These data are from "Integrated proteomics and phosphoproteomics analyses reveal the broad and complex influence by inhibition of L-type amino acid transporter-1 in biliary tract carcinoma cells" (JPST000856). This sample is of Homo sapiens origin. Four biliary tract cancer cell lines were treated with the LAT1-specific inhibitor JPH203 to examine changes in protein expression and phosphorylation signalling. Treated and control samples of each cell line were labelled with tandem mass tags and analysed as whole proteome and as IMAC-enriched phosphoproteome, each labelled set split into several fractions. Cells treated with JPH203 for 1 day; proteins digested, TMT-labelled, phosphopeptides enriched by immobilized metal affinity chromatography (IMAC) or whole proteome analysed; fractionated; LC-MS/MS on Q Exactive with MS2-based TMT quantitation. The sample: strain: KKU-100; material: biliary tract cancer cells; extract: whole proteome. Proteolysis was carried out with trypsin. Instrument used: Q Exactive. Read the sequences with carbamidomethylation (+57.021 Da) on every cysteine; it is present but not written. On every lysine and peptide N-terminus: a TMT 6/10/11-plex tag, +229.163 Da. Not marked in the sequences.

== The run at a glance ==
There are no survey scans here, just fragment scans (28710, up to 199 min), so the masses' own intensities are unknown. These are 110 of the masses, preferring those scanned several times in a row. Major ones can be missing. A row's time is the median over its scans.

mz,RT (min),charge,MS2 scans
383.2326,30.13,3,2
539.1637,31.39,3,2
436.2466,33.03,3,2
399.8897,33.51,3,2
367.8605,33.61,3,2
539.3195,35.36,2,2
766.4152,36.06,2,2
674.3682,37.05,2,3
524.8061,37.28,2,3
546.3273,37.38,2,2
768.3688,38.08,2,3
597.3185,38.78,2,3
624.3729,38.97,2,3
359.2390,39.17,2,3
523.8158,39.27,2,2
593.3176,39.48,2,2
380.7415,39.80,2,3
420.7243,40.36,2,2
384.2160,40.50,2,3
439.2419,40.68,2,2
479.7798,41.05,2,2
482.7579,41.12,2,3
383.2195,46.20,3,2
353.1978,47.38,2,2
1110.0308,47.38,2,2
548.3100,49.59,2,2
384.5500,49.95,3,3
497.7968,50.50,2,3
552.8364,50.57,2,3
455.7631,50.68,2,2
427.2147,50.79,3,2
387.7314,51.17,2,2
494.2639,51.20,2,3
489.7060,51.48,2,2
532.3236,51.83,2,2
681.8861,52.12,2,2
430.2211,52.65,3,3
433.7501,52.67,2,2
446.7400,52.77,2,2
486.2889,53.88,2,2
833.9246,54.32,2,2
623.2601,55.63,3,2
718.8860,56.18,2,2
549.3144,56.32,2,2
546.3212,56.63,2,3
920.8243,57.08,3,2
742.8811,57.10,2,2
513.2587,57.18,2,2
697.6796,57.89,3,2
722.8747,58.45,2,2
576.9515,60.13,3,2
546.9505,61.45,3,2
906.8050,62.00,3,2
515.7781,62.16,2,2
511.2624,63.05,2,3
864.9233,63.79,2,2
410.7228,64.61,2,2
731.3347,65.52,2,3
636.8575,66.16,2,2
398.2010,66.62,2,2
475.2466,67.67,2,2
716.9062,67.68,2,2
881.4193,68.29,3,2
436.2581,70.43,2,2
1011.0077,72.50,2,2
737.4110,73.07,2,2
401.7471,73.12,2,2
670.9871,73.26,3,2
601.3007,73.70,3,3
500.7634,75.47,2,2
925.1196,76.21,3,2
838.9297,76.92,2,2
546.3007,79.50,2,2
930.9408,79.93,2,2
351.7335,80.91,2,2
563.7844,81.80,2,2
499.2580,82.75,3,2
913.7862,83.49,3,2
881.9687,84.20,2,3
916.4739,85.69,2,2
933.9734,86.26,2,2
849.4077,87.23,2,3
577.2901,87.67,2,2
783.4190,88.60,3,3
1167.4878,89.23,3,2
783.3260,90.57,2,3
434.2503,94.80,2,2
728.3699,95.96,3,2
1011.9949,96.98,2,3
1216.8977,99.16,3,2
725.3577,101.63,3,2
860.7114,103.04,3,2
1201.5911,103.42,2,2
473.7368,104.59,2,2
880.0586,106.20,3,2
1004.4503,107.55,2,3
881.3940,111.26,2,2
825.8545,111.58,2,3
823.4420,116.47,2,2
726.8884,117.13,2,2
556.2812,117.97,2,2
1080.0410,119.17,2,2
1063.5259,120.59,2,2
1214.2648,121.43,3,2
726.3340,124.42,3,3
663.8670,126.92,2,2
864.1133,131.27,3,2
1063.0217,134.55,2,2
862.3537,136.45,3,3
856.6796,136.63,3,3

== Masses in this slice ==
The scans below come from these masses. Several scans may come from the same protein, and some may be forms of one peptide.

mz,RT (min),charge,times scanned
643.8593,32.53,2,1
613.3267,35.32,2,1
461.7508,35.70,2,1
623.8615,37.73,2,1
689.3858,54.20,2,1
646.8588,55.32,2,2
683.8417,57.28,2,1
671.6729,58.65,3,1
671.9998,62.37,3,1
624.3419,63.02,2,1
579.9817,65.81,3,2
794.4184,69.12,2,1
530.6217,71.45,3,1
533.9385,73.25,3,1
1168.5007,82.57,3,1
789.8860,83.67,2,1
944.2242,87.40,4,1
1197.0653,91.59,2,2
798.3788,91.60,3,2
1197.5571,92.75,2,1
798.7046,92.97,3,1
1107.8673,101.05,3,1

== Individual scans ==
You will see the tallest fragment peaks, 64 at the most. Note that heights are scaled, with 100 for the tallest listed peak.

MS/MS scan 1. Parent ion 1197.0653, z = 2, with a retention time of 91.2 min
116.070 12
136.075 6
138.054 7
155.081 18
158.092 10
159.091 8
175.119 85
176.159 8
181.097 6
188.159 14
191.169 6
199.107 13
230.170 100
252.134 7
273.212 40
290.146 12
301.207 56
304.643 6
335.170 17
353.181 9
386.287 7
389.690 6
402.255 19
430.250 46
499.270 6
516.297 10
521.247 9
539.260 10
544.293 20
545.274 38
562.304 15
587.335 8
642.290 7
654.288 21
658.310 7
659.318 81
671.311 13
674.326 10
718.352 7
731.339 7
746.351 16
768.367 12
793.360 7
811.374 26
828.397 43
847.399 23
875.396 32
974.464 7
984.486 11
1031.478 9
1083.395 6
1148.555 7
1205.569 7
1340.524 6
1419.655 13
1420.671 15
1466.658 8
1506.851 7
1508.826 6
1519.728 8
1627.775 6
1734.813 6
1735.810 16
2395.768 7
Assignments: 136.08: immonium Y, 155.08: internal PG, 158.09: y1-NH3, 159.09: immonium W, 175.12: y1, 181.10: internal PT-H2O, 199.11: internal PT, 230.17: tag ion, 252.13: internal PGP, 273.21: a1, 290.15: y2, 301.21: b1, 353.18: internal PGPT, 402.26: a2, 430.25: b2, 516.30: a3, 539.26: internal PGPTW, 544.29: b3, 642.29: b4-NH3, 654.29: internal PGPTWD, 659.32: b4, 674.33: y5, 718.35: a5, 731.34: y6, 746.35: b5, 811.37: y7-NH3, 828.40: y7, 847.40: a6, 875.40: b6, 974.46: b7, 984.49: y9, 1031.48: b8, 1419.66: y14, 1466.66: b13, 1734.81: y17
Top hit: AENN(+0.98)SEVGASGYGVPGPTWDR, 65% / AEN(+0.98)NSEVGASGYGVPGPTWDR, 35%

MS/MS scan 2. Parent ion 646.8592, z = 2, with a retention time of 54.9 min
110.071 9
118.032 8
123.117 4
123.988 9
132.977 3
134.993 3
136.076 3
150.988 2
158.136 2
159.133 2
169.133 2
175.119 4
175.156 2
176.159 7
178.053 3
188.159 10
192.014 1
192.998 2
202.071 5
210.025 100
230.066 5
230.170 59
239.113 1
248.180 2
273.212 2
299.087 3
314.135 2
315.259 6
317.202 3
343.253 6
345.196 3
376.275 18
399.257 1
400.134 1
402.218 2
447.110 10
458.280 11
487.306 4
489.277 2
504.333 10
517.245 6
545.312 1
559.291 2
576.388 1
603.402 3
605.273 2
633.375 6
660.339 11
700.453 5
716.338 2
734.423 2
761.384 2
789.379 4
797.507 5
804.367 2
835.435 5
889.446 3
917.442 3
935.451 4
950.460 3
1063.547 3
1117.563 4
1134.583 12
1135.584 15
Assignments: 230.17: tag ion, 315.26: a1, 343.25: b1, 376.28: y1, 458.28: b2, 487.31: y2-NH3, 504.33: y2, 545.31: b3, 633.38: y3, 660.34: b4, 761.38: a5, 789.38: b5, 835.44: y5, 889.45: a6, 917.44: b6, 950.46: y6
Top hit: LDSDEQK, 99%

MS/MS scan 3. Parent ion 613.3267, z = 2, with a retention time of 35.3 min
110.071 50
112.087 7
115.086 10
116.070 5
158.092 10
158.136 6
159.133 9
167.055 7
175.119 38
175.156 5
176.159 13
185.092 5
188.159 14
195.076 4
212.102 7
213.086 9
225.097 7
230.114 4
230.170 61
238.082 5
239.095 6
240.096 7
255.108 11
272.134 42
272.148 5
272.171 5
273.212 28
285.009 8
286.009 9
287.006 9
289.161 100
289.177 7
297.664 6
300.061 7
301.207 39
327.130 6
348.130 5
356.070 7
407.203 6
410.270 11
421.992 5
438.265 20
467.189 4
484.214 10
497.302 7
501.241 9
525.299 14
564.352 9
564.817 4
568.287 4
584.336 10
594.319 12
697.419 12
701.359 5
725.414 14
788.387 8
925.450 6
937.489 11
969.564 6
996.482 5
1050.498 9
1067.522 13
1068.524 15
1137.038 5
Assignments: 110.07: immonium H, 112.09: immonium R-NH3, 158.09: y1-NH3, 175.12: y1, 185.09: internal PD-CO, 213.09: internal PD, 225.10: internal HS, 230.17: tag ion, 272.13: y2-NH3, 273.21: a1, 289.16: y2, 297.66: b4-H2O++, 301.21: b1, 327.13: internal PDN, 410.27: a2, 438.27: b2, 484.21: y4-NH3, 497.30: a3, 501.24: y4, 525.30: b3, 594.32: b4-H2O, 697.42: a5, 701.36: y6, 725.41: b5, 788.39: y7, 925.45: y8, 937.49: b7
Top hit: AHSSLPDNR, 99%

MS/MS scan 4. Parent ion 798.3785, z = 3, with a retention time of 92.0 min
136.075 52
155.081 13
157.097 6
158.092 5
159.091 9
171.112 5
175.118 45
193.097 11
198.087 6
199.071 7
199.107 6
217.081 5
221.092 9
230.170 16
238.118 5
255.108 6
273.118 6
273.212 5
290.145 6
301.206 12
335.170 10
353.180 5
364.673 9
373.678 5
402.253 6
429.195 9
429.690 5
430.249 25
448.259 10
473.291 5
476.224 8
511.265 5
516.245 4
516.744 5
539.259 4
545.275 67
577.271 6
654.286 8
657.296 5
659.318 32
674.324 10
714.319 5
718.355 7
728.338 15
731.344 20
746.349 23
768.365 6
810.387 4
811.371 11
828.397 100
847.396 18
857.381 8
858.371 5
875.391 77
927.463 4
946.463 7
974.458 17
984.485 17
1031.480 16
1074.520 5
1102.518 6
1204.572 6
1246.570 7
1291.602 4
Assignments: 136.08: immonium Y, 155.08: internal PG, 157.10: internal VG, 158.09: y1-NH3, 159.09: immonium W, 171.11: internal PT-CO, 175.12: y1, 193.10: internal GY-CO, 199.07: internal SE-H2O, 199.11: internal PT, 217.08: internal SE, 221.09: internal GY, 230.17: tag ion, 273.12: y2-NH3, 273.21: a1, 290.15: y2, 301.21: b1, 353.18: internal PGPT, 402.25: a2, 430.25: b2, 476.22: y3, 539.26: internal PGPTW, 545.28: b3, 577.27: y4, 654.29: internal PGPTWD, 657.30: y5-NH3, 659.32: b4, 674.32: y5, 714.32: y6-NH3, 718.36: a5, 728.34: b5-H2O, 731.34: y6, 746.35: b5, 810.39: y7-H2O, 811.37: y7-NH3, 828.40: y7, 847.40: a6, 857.38: b6-H2O, 858.37: b6-NH3, 875.39: b6, 927.46: y8, 946.46: a7, 974.46: b7, 984.49: y9, 1031.48: b8, 1074.52: a9, 1102.52: b9, 1204.57: y11, 1246.57: b11, 1291.60: y12
Top hit: AEN(+0.98)NSEVGASGYGVPGPTWDR, 98%

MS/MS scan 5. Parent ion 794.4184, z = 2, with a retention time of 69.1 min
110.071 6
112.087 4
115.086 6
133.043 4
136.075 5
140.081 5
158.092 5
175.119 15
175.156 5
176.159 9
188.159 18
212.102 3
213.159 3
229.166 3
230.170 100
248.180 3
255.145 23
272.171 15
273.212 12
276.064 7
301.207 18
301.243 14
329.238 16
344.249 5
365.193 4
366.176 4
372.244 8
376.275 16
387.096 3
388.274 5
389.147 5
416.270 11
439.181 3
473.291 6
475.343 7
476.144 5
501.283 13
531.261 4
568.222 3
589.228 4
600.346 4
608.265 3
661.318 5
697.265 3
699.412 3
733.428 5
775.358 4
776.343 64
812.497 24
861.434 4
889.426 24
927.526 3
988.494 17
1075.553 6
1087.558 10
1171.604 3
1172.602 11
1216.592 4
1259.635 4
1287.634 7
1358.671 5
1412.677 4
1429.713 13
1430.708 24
Assignments: 112.09: immonium R-NH3, 133.04: immonium C(cam), 158.09: y1-NH3, 175.12: y1, 213.16: internal IV, 230.17: tag ion, 255.15: y2-NH3, 272.17: y2, 273.21: a1, 276.06: internal CN(+0.98), 301.21: b1, 344.25: a2, 372.24: b2, 389.15: internal CN(+0.98)I, 473.29: a3, 476.14: internal AECN(+0.98), 501.28: b3, 600.35: y5, 661.32: b4, 699.41: y6, 776.34: b5, 812.50: y7, 861.43: a6, 889.43: b6, 927.53: y8, 988.49: b7, 1087.56: b8, 1216.59: y10, 1287.63: y11
Top hit: AAECN(+0.98)IVVTQPR, 99%

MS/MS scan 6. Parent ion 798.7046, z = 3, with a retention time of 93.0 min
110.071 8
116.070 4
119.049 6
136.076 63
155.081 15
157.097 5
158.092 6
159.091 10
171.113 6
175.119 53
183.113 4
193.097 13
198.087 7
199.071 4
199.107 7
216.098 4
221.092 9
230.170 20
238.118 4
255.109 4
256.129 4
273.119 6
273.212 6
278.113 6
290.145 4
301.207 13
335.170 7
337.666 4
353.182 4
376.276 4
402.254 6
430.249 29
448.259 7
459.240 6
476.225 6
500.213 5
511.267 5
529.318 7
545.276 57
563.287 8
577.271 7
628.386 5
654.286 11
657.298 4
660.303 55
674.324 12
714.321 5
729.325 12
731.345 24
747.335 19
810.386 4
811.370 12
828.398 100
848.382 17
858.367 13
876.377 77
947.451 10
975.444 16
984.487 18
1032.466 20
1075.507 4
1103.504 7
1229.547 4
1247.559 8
Against scan 4, the neutral mass is about 0.98 Da heavier. Shared peaks include scan 4's y1, y2, y3, y4, y5, y6, y7 and y9. Shifted by that mass: scan 4's b4 to 660.30, b5 to 747.34, b6 to 876.38, b7 to 975.44, b8 to 1032.47.
Assignments: 136.08: immonium Y, 155.08: internal PG, 157.10: internal VG, 158.09: y1-NH3, 159.09: immonium W, 171.11: internal PT-CO, 175.12: y1, 193.10: internal GY-CO, 198.09: internal GAS-H2O, 199.11: internal PT, 216.10: internal GAS, 221.09: internal GY, 230.17: tag ion, 238.12: internal GPT-H2O, 256.13: internal GPT, 273.12: y2-NH3, 273.21: a1, 278.11: internal GYG, 290.15: y2, 301.21: b1, 337.67: y5++, 353.18: internal PGPT, 402.25: a2, 430.25: b2, 476.23: y3, 500.21: internal PTWD, 545.28: b3, 577.27: y4, 654.29: internal PGPTWD, 657.30: y5-NH3, 660.30: b4, 674.32: y5, 714.32: y6-NH3, 729.33: b5-H2O, 731.35: y6, 747.34: b5, 810.39: y7-H2O, 811.37: y7-NH3, 828.40: y7, 848.38: a6, 858.37: b6-H2O, 876.38: b6, 947.45: a7, 975.44: b7, 984.49: y9, 1032.47: b8, 1075.51: a9, 1103.50: b9, 1229.55: b11-H2O, 1247.56: b11
Top hit: AEN(+0.98)N(+0.98)SEVGASGYGVPGPTWDR, 99%

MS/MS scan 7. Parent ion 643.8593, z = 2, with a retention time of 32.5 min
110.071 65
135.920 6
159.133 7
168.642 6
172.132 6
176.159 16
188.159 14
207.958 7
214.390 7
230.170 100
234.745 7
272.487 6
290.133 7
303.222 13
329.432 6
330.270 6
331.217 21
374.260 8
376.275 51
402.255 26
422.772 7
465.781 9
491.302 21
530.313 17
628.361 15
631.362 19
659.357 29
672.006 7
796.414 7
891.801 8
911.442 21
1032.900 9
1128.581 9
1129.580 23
Assignments: 110.07: immonium H, 230.17: tag ion, 303.22: a1, 331.22: b1, 374.26: a2, 376.28: y1, 402.26: b2, 491.30: y2, 530.31: b3, 628.36: y3, 631.36: a4, 659.36: b4, 796.41: b5, 911.44: b6
Top hit: TAQEHDK, 99%

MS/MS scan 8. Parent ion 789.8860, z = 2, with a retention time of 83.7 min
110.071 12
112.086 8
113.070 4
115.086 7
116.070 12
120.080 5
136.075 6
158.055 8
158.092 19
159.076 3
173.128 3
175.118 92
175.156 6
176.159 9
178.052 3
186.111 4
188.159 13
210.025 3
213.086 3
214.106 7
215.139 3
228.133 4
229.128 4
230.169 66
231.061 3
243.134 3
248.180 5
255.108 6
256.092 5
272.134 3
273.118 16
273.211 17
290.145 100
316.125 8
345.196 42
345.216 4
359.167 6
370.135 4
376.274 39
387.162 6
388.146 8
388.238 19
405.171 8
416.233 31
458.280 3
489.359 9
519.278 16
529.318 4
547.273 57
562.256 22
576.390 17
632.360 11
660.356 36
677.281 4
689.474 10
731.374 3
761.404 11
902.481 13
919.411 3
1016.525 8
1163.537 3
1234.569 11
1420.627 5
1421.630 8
Assignments: 112.09: immonium R-NH3, 158.09: y1-NH3, 159.08: internal AS, 175.12: y1, 215.14: internal LE-CO, 228.13: internal LN, 230.17: tag ion, 231.06: internal N(+0.98)D, 243.13: internal LE, 272.13: y2-H2O, 273.12: y2-NH3, 290.15: y2, 345.20: b1, 387.16: y3-H2O, 388.15: y3-NH3, 388.24: a2, 405.17: y3, 416.23: b2, 519.28: a3, 547.27: b3, 632.36: a4, 660.36: b4, 677.28: y6, 902.48: b6, 919.41: y8, 1016.53: b7, 1163.54: y10, 1234.57: y11
Top hit: DAMLELNASN(+0.98)DR, 99%

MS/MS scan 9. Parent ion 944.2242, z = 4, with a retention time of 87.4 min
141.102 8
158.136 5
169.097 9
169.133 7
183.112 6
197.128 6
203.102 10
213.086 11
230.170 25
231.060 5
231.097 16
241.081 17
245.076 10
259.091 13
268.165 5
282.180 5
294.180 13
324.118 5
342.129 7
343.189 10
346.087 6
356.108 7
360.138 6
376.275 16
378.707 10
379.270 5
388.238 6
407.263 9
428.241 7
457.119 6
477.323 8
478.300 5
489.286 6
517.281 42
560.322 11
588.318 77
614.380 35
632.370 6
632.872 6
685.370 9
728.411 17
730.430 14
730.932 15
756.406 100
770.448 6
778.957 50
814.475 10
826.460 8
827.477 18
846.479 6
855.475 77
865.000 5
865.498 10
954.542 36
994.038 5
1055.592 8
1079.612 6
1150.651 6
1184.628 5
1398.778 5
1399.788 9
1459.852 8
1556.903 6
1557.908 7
Assignments: 141.10: internal AP-CO, 169.10: internal AP, 169.13: internal PV-CO, 197.13: internal PV, 203.10: internal TE-CO, 213.09: internal PD, 230.17: tag ion, 231.06: internal DD, 231.10: internal TE, 241.08: internal EE-H2O, 245.08: internal ED, 259.09: internal EE, 268.17: internal PAV, 282.18: internal IAP, 294.18: internal PPV, 342.13: internal TEE-H2O, 346.09: internal DDD, 360.14: internal TEE, 376.28: y1, 388.24: b2, 407.26: internal PPVI, 477.32: y2, 478.30: internal PPVIA, 489.29: a3, 517.28: b3, 560.32: a4, 588.32: b4, 614.38: y3, 632.37: y9++, 632.87: y9++ M+1, 685.37: b5, 728.41: a6, 730.43: y11++, 730.93: y11++ M+1, 756.41: b6, 770.45: y12-NH3++, 778.96: y12++, 814.48: y13++, 826.46: y5, 827.48: a7, 855.48: b7, 865.00: y14++, 865.50: y14++ M+1, 954.54: b8, 994.04: y16++, 1055.59: b9, 1079.61: y7, 1150.65: y8, 1184.63: b10, 1459.85: y11, 1556.90: y12, 1557.91: y12 M+1
Top hit: GTEAPAVVTEEEDDDEETAPPVIAPRPDHTK, 99%

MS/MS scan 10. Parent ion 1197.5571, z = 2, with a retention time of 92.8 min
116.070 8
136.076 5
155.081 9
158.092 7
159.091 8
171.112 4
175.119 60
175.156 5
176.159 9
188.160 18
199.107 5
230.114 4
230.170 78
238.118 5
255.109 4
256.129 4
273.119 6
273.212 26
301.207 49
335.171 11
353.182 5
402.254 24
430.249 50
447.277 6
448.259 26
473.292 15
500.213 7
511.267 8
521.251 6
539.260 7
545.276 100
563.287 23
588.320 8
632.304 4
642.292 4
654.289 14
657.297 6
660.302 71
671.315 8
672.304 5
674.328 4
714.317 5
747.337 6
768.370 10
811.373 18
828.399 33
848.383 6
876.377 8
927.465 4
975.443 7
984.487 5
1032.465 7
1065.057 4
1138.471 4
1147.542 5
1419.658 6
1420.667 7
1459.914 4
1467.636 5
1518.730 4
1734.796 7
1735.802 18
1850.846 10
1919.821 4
Same neutral mass as scan 6, at another charge and at about the same time. Recurring here: scan 6's b5, b6, b7, b8, y1, y5, y7 and y9.
Assignments: 136.08: immonium Y, 155.08: internal PG, 158.09: y1-NH3, 159.09: immonium W, 171.11: internal PT-CO, 175.12: y1, 199.11: internal PT, 230.17: tag ion, 238.12: internal GPT-H2O, 256.13: internal GPT, 273.12: y2-NH3, 273.21: a1, 301.21: b1, 353.18: internal PGPT, 402.25: a2, 430.25: b2, 500.21: internal PTWD, 539.26: internal PGPTW, 545.28: b3, 632.30: a4, 642.29: b4-H2O, 654.29: internal PGPTWD, 657.30: y5-NH3, 660.30: b4, 674.33: y5, 714.32: y6-NH3, 747.34: b5, 811.37: y7-NH3, 828.40: y7, 848.38: a6, 876.38: b6, 927.47: y8, 975.44: b7, 984.49: y9, 1032.47: b8, 1147.54: y10, 1419.66: y14, 1420.67: y14 M+1, 1467.64: b13, 1518.73: y15, 1734.80: y17
Top hit: AEN(+0.98)N(+0.98)SEVGASGYGVPGPTWDR, 99%

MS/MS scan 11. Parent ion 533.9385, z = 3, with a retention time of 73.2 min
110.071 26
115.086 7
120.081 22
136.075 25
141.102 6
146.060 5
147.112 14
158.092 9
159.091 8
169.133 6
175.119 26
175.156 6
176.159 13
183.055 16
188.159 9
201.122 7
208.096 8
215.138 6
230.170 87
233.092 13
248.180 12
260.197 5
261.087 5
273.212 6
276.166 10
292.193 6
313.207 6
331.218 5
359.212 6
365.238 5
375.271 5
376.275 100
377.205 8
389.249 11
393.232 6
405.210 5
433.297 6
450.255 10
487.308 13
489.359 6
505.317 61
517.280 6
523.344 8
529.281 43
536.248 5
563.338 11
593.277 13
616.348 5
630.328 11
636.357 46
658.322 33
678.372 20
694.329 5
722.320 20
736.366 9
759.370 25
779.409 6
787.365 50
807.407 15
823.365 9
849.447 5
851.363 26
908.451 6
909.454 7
Assignments: 230.17: tag ion, 376.28: y1, 377.21: b1, 450.26: a2, 487.31: y2-H2O, 505.32: y2, 529.28: b3-CH4SO, 593.28: b3, 636.36: y3, 658.32: b4-CH4SO, 694.33: a4, 722.32: b4, 787.37: b5-CH4SO, 823.37: a5, 851.36: b5
Top hit: M(+15.99)TDEEIMEK, 99%

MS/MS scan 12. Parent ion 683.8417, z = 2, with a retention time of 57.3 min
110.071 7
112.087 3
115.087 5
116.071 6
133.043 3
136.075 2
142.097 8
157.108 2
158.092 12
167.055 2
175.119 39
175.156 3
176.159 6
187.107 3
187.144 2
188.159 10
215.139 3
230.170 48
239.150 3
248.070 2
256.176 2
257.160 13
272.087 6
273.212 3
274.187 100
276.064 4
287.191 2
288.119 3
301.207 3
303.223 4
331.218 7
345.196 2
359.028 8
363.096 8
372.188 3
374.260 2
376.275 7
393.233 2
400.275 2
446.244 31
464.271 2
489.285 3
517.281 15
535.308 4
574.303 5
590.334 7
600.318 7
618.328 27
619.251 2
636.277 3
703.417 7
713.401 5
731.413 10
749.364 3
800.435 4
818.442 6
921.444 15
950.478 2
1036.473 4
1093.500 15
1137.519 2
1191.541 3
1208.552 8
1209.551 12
Assignments: 112.09: immonium R-NH3, 133.04: immonium C(cam), 157.11: y1-H2O, 158.09: y1-NH3, 175.12: y1, 187.14: internal TL-CO, 215.14: internal TL, 230.17: tag ion, 248.07: internal SC, 256.18: y2-H2O, 257.16: y2-NH3, 274.19: y2, 276.06: internal CD, 288.12: internal DAT, 303.22: a1, 331.22: b1, 363.10: internal SCD, 372.19: y3-NH3, 446.24: b2, 489.29: a3, 517.28: b3, 590.33: a4, 600.32: b4-H2O, 618.33: b4, 619.25: y5-NH3, 636.28: y5, 703.42: a5, 713.40: b5-H2O, 731.41: b5, 749.36: y6, 800.44: b6-H2O, 818.44: b6, 921.44: y8, 1036.47: y9, 1093.50: b8
Top hit: TDATLSCDVR, 90%

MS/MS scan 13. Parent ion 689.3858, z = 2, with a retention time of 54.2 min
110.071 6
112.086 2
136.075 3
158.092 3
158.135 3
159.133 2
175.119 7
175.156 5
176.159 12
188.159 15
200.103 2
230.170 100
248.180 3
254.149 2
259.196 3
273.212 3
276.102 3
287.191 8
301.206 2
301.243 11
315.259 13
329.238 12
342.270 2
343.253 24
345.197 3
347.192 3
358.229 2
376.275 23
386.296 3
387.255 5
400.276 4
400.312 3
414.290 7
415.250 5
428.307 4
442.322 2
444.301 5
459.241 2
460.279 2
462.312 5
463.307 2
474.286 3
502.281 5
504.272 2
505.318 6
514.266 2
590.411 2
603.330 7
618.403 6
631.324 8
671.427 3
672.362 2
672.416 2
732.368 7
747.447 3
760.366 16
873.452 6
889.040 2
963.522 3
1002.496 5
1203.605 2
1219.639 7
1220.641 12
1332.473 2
Assignments: 230.17: tag ion, 273.21: a1, 301.21: b1, 376.28: y1, 505.32: y2, 603.33: a4, 618.40: y3, 631.32: b4, 732.37: a5, 747.45: y4, 760.37: b5, 873.45: b6, 1002.50: b7
Top hit: AQSDELEK, 98%

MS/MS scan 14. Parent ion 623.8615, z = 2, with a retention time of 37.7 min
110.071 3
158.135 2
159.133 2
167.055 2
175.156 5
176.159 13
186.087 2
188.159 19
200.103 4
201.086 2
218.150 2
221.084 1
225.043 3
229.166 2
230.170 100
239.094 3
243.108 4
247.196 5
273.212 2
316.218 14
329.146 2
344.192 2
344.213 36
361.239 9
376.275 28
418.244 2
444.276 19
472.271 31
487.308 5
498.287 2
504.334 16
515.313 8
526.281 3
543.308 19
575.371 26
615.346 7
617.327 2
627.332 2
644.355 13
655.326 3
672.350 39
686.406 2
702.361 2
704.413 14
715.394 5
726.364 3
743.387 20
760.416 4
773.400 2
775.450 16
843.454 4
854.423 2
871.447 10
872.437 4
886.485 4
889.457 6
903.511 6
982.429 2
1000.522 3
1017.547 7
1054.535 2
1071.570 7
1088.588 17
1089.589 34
Assignments: 200.10: internal QA, 201.09: internal AE, 230.17: tag ion, 316.22: a1, 329.15: internal QAE, 344.21: b1, 376.28: y1, 444.28: a2, 472.27: b2, 487.31: y2-NH3, 504.33: y2, 515.31: a3, 526.28: b3-NH3, 543.31: b3, 575.37: y3, 615.35: prec-NH3++, 644.36: a4, 655.33: b4-NH3, 672.35: b4, 686.41: y4-H2O, 704.41: y4, 715.39: a5, 726.36: b5-NH3, 743.39: b5, 775.45: y5, 843.45: a6, 854.42: b6-NH3, 871.45: b6, 886.49: y6-NH3, 903.51: y6
Top hit: NQAEAQK, 99%

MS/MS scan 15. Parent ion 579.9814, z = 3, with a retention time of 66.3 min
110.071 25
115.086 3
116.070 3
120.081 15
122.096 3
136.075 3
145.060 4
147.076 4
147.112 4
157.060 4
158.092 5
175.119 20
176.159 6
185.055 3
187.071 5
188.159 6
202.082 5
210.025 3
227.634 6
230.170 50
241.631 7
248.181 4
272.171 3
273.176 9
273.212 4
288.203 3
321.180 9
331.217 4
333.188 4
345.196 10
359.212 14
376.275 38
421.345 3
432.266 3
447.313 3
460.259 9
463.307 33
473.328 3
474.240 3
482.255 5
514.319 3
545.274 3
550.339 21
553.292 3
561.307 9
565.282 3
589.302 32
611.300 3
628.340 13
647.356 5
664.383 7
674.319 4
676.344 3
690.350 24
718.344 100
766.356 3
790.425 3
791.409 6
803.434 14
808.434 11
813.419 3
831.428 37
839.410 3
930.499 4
Assignments: 145.06: internal GS, 202.08: internal SN, 230.17: tag ion, 331.22: a1, 359.21: b1, 376.28: y1, 432.27: a2, 460.26: b2, 463.31: y2, 550.34: y3, 561.31: a3, 589.30: b3, 647.36: y4-NH3, 664.38: y4, 690.35: a4, 718.34: b4, 790.43: y6-H2O, 791.41: y6-NH3, 803.43: a5, 808.43: y6, 813.42: b5-H2O, 831.43: b5, 930.50: b6
Top hit: ETEELVGSNSSK, 99%

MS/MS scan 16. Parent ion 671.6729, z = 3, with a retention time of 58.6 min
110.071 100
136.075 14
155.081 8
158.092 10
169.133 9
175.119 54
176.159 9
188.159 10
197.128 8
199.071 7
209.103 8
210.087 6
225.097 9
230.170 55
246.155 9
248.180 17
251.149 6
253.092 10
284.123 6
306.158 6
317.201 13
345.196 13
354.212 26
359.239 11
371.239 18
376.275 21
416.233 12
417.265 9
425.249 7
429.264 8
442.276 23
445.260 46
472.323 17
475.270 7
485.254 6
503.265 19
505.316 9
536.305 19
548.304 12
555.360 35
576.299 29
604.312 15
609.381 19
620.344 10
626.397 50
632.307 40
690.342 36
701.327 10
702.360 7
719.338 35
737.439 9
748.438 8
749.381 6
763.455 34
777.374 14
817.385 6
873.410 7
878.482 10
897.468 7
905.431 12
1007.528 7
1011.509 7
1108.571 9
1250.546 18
Assignments: 110.07: immonium H, 158.09: y1-NH3, 169.13: internal PV-CO, 175.12: y1, 197.13: internal PV, 209.10: internal HA, 225.10: internal DH-CO, 230.17: tag ion, 253.09: internal DH, 317.20: b1, 354.21: y3-NH3, 371.24: y3, 417.27: a2, 425.25: y4-NH3, 442.28: y4, 445.26: b2, 548.30: a3, 555.36: y5, 576.30: b3, 626.40: y6, 690.34: b4, 749.38: a5, 763.46: y7, 777.37: b5, 878.48: y8, 905.43: b6, 1007.53: y9, 1108.57: y10, 1250.55: b9
Top hit: SQMNSQTEDHALAPVR, 99%
Further peaks fit a co-eluting peptide: DASESPGENCQHLLAR/3 at m/z 671.66, with 246.16: y2, 359.24: y3, 416.23: b2, 472.32: y4, 503.27: b3, 609.38: y5, 632.31: b4, 719.34: b5, 737.44: y6, 873.41: b7, 897.47: y7, 1011.51: y8

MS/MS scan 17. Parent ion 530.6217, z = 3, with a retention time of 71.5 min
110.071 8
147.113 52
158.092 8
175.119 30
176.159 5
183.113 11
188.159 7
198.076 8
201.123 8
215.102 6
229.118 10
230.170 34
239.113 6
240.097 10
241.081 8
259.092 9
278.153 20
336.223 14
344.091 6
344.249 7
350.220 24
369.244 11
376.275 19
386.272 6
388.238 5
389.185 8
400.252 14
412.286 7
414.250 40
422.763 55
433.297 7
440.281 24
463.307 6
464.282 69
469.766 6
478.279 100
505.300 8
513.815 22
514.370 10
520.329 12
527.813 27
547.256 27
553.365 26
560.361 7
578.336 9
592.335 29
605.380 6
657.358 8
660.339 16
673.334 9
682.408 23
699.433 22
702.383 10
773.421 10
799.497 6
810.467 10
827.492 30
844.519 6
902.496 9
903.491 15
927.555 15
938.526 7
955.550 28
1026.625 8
Assignments: none made
Top hit: not identified

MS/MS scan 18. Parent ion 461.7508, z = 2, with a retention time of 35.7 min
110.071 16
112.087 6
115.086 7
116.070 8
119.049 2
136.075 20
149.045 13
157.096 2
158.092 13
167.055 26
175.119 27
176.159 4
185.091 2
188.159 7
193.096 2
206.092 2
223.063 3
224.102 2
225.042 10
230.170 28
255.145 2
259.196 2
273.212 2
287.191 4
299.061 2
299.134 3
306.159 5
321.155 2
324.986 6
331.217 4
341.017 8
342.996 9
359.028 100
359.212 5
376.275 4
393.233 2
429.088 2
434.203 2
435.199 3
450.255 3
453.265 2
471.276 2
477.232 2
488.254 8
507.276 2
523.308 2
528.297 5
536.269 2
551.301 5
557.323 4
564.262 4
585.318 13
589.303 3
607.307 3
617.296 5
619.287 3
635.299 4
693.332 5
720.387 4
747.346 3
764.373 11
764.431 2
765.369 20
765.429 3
Assignments: 112.09: immonium R-NH3, 136.08: immonium Y, 158.09: y1-NH3, 175.12: y1, 230.17: tag ion, 259.20: a1, 287.19: b1, 321.16: y2-NH3, 435.20: y4-NH3, 453.27: b3-H2O, 471.28: b3, 528.30: b4, 557.32: a5, 585.32: b5, 619.29: y6-NH3
Top hit: GPSGGYR, 95%

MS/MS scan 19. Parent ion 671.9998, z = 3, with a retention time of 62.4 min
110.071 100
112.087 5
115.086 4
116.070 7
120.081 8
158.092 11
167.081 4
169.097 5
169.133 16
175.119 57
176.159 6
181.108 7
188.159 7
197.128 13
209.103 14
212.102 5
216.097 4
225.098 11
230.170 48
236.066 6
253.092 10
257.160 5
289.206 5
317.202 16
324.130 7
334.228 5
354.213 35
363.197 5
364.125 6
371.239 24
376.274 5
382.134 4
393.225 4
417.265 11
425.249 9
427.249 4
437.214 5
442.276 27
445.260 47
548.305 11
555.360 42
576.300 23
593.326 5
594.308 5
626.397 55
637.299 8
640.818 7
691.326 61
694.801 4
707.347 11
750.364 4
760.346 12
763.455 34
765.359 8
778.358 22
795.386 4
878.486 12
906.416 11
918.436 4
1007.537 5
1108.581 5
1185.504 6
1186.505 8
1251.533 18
Against scan 16, this peptide measures about 0.98 Da heavier. Recurring here: scan 16's y1, y3, y4, y5, y6, y7, y8 and y10. Shifted by that mass: that scan's b4 to 691.33, b5 to 778.36, b6 to 906.42, b9 to 1251.53.
Assignments: 110.07: immonium H, 112.09: immonium R-NH3, 158.09: y1-NH3, 169.10: internal AP, 169.13: internal PV-CO, 175.12: y1, 181.11: internal HA-CO, 197.13: internal PV, 209.10: internal HA, 216.10: internal SQ, 225.10: internal DH-CO, 230.17: tag ion, 253.09: internal DH, 257.16: y2-NH3, 289.21: a1, 317.20: b1, 324.13: internal DHA, 354.21: y3-NH3, 364.13: internal EDH-H2O, 371.24: y3, 382.13: internal EDH, 393.23: internal HALA, 417.27: a2, 425.25: y4-NH3, 427.25: b2-H2O, 437.21: internal DHAL, 442.28: y4, 445.26: b2, 548.31: a3, 555.36: y5, 576.30: b3, 626.40: y6, 691.33: b4, 694.80: b10++, 750.36: a5, 760.35: b5-H2O, 763.46: y7, 778.36: b5, 878.49: y8, 906.42: b6, 1108.58: y10, 1251.53: b9
Top hit: SQMN(+0.98)SQTEDHALAPVR, 99%

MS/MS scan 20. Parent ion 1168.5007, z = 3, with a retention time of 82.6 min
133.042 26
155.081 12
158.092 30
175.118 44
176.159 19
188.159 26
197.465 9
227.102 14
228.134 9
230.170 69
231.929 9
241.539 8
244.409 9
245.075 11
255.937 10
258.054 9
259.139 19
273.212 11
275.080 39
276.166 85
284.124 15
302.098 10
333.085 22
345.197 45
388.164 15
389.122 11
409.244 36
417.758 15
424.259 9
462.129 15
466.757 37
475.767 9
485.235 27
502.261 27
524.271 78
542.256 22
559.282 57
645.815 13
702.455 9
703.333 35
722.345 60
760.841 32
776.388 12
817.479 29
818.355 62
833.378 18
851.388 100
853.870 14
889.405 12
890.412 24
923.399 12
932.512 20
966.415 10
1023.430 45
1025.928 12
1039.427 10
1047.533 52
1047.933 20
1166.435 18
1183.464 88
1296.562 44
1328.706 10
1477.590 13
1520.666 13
Assignments: 133.04: immonium C(cam), 155.08: internal GP, 158.09: y1-NH3, 175.12: y1, 227.10: internal PE, 228.13: internal NL, 230.17: tag ion, 245.08: internal ED, 259.14: y2-NH3, 275.08: internal NC, 276.17: y2, 284.12: internal GPE, 302.10: internal GED, 333.09: internal CGD, 345.20: b1, 388.16: internal CNL, 389.12: internal NCN, 409.24: b3++, 462.13: internal CGDE, 466.76: b4++, 485.24: y4-NH3, 502.26: y4, 524.27: b5++, 542.26: y5-NH3, 559.28: y5, 645.82: b8++, 702.46: b2, 703.33: b9++, 722.35: y6, 760.84: b10++, 817.48: b3, 818.36: b11++, 833.38: y7-H2O, 851.39: y7, 853.87: b12++, 932.51: b4, 966.42: y8, 1023.43: y9, 1039.43: b15-NH3++, 1047.53: b5, 1047.93: b15++, 1166.44: y10-NH3, 1183.46: y10, 1296.56: y11, 1520.67: b10
Top hit: DKDDDGGEDDDANCNLICGDEYGPETR, 99%

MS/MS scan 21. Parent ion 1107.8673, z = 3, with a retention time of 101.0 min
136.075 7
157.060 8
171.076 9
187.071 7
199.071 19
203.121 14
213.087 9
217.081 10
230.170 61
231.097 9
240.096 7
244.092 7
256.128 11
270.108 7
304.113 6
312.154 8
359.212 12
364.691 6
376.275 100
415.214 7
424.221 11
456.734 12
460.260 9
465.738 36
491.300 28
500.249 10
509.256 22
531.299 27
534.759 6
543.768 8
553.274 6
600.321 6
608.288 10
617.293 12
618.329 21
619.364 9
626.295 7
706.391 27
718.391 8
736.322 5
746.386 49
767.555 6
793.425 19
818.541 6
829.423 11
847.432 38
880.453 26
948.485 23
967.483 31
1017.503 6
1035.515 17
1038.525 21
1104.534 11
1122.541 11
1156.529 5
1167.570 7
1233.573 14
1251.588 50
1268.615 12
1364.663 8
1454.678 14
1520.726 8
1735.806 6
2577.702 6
Assignments: 187.07: internal GE, 199.07: internal SE-H2O, 213.09: internal ET-H2O, 217.08: internal SE, 230.17: tag ion, 231.10: internal ET, 244.09: internal QD, 304.11: internal SSE, 359.21: b1, 376.28: y1, 460.26: b2, 491.30: y2, 531.30: b3, 600.32: b4-H2O, 618.33: b4, 619.36: y3, 626.30: y10-NH3++, 706.39: y4, 718.39: a5, 746.39: b5, 793.43: y5, 829.42: b6-H2O, 847.43: b6, 880.45: y6, 948.49: b7, 967.48: y7, 1017.50: b8-H2O, 1035.52: b8, 1038.53: y8, 1104.53: b9-H2O, 1122.54: b9, 1167.57: y9, 1233.57: b10-H2O, 1251.59: b10, 1268.62: y10, 1364.66: b11, 1454.68: y12, 1520.73: b13-H2O
Top hit: ETASQTTSSEISSVMVGETEASSSSQDK, 99%

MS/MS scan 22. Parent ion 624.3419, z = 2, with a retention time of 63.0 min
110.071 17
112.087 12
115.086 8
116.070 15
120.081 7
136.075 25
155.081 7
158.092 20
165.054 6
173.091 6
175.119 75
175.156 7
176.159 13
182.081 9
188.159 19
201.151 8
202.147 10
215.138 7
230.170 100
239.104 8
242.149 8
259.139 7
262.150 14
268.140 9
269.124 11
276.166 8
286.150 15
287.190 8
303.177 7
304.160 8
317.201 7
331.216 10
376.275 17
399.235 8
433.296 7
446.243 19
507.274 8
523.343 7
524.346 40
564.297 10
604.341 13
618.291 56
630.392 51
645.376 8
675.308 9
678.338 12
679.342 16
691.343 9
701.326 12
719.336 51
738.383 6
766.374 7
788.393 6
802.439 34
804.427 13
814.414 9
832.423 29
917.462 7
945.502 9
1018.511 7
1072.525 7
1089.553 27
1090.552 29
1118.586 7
Assignments: 112.09: immonium R-NH3, 158.09: y1-NH3, 175.12: y1, 230.17: tag ion, 286.15: y2-NH3, 303.18: y2, 331.22: b1, 399.24: y3-NH3, 446.24: b2, 618.29: b4, 630.39: y5, 691.34: a5, 701.33: b5-H2O, 719.34: b5, 802.44: y7, 804.43: a6, 814.41: b6-H2O, 832.42: b6, 917.46: y8, 945.50: b7
Top hit: TDGDTLLQR, 99%

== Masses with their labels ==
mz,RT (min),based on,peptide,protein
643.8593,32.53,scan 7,TAQEHDK,VTA1
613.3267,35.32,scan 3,AHSSLPDNR,VIRMA
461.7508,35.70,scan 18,GPSGGYR,DHX9
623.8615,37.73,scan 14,NQAEAQK,NECTIN2
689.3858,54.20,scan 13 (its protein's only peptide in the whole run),AQSDELEK,FMN2 (rests on one peptide)
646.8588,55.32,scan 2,LDSDEQK,VIRMA
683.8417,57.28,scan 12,TDATLSCDVR,NECTIN2
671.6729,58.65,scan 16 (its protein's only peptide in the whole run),SQMNSQTEDHALAPVR,PRORP (rests on one peptide)
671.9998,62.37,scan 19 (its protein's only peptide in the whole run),SQMN(+0.98)SQTEDHALAPVR,PRORP (rests on one peptide)
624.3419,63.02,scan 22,TDGDTLLQR,SLC6A9
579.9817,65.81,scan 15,ETEELVGSNSSK,PPP4R2
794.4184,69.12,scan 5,AAECN(+0.98)IVVTQPR,DHX9
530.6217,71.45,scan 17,no label,-
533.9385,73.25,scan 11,M(+15.99)TDEEIMEK,PAK2
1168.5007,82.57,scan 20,DKDDDGGEDDDANCNLICGDEYGPETR,DHX9
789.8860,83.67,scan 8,DAMLELNASN(+0.98)DR,RFC2
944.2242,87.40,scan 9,GTEAPAVVTEEEDDDEETAPPVIAPRPDHTK,PAK2
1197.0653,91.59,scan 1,AENN(+0.98)SEVGASGYGVPGPTWDR (site uncertain),DHX9
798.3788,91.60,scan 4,AEN(+0.98)NSEVGASGYGVPGPTWDR,DHX9
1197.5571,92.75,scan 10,AEN(+0.98)N(+0.98)SEVGASGYGVPGPTWDR,DHX9
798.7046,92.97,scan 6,AEN(+0.98)N(+0.98)SEVGASGYGVPGPTWDR,DHX9
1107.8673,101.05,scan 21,ETASQTTSSEISSVMVGETEASSSSQDK,PPP4R2

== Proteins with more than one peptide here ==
- Scans 1, 4, 5, 6, 10, 18 and 20: 4 peptides of ATP-dependent RNA helicase A (DHX9, Q08211). These scans cover residues 121-141, 435-446, 595-621 and 1236-1242 of its 1270 residues.
- Scans 2 and 3: 2 peptides of Protein virilizer homolog (VIRMA, Q69YN4). These scans cover residues 49-57 and 1053-1059 of its 1812 residues.
- Scans 9 and 11: 2 peptides of Serine/threonine-protein kinase PAK 2 (PAK2, Q13177). These scans cover residues 161-191 and 227-235 of its 524 residues.
- Scans 12 and 14: 2 peptides of Nectin-2 (NECTIN2, Q92692). These scans cover residues 164-170 and 277-286 of its 538 residues.
- Scans 15 and 21: 2 peptides of Serine/threonine-protein phosphatase 4 regulatory subunit 2 (PPP4R2, Q9NY27). These scans cover residues 258-285 and 379-390 of its 417 residues.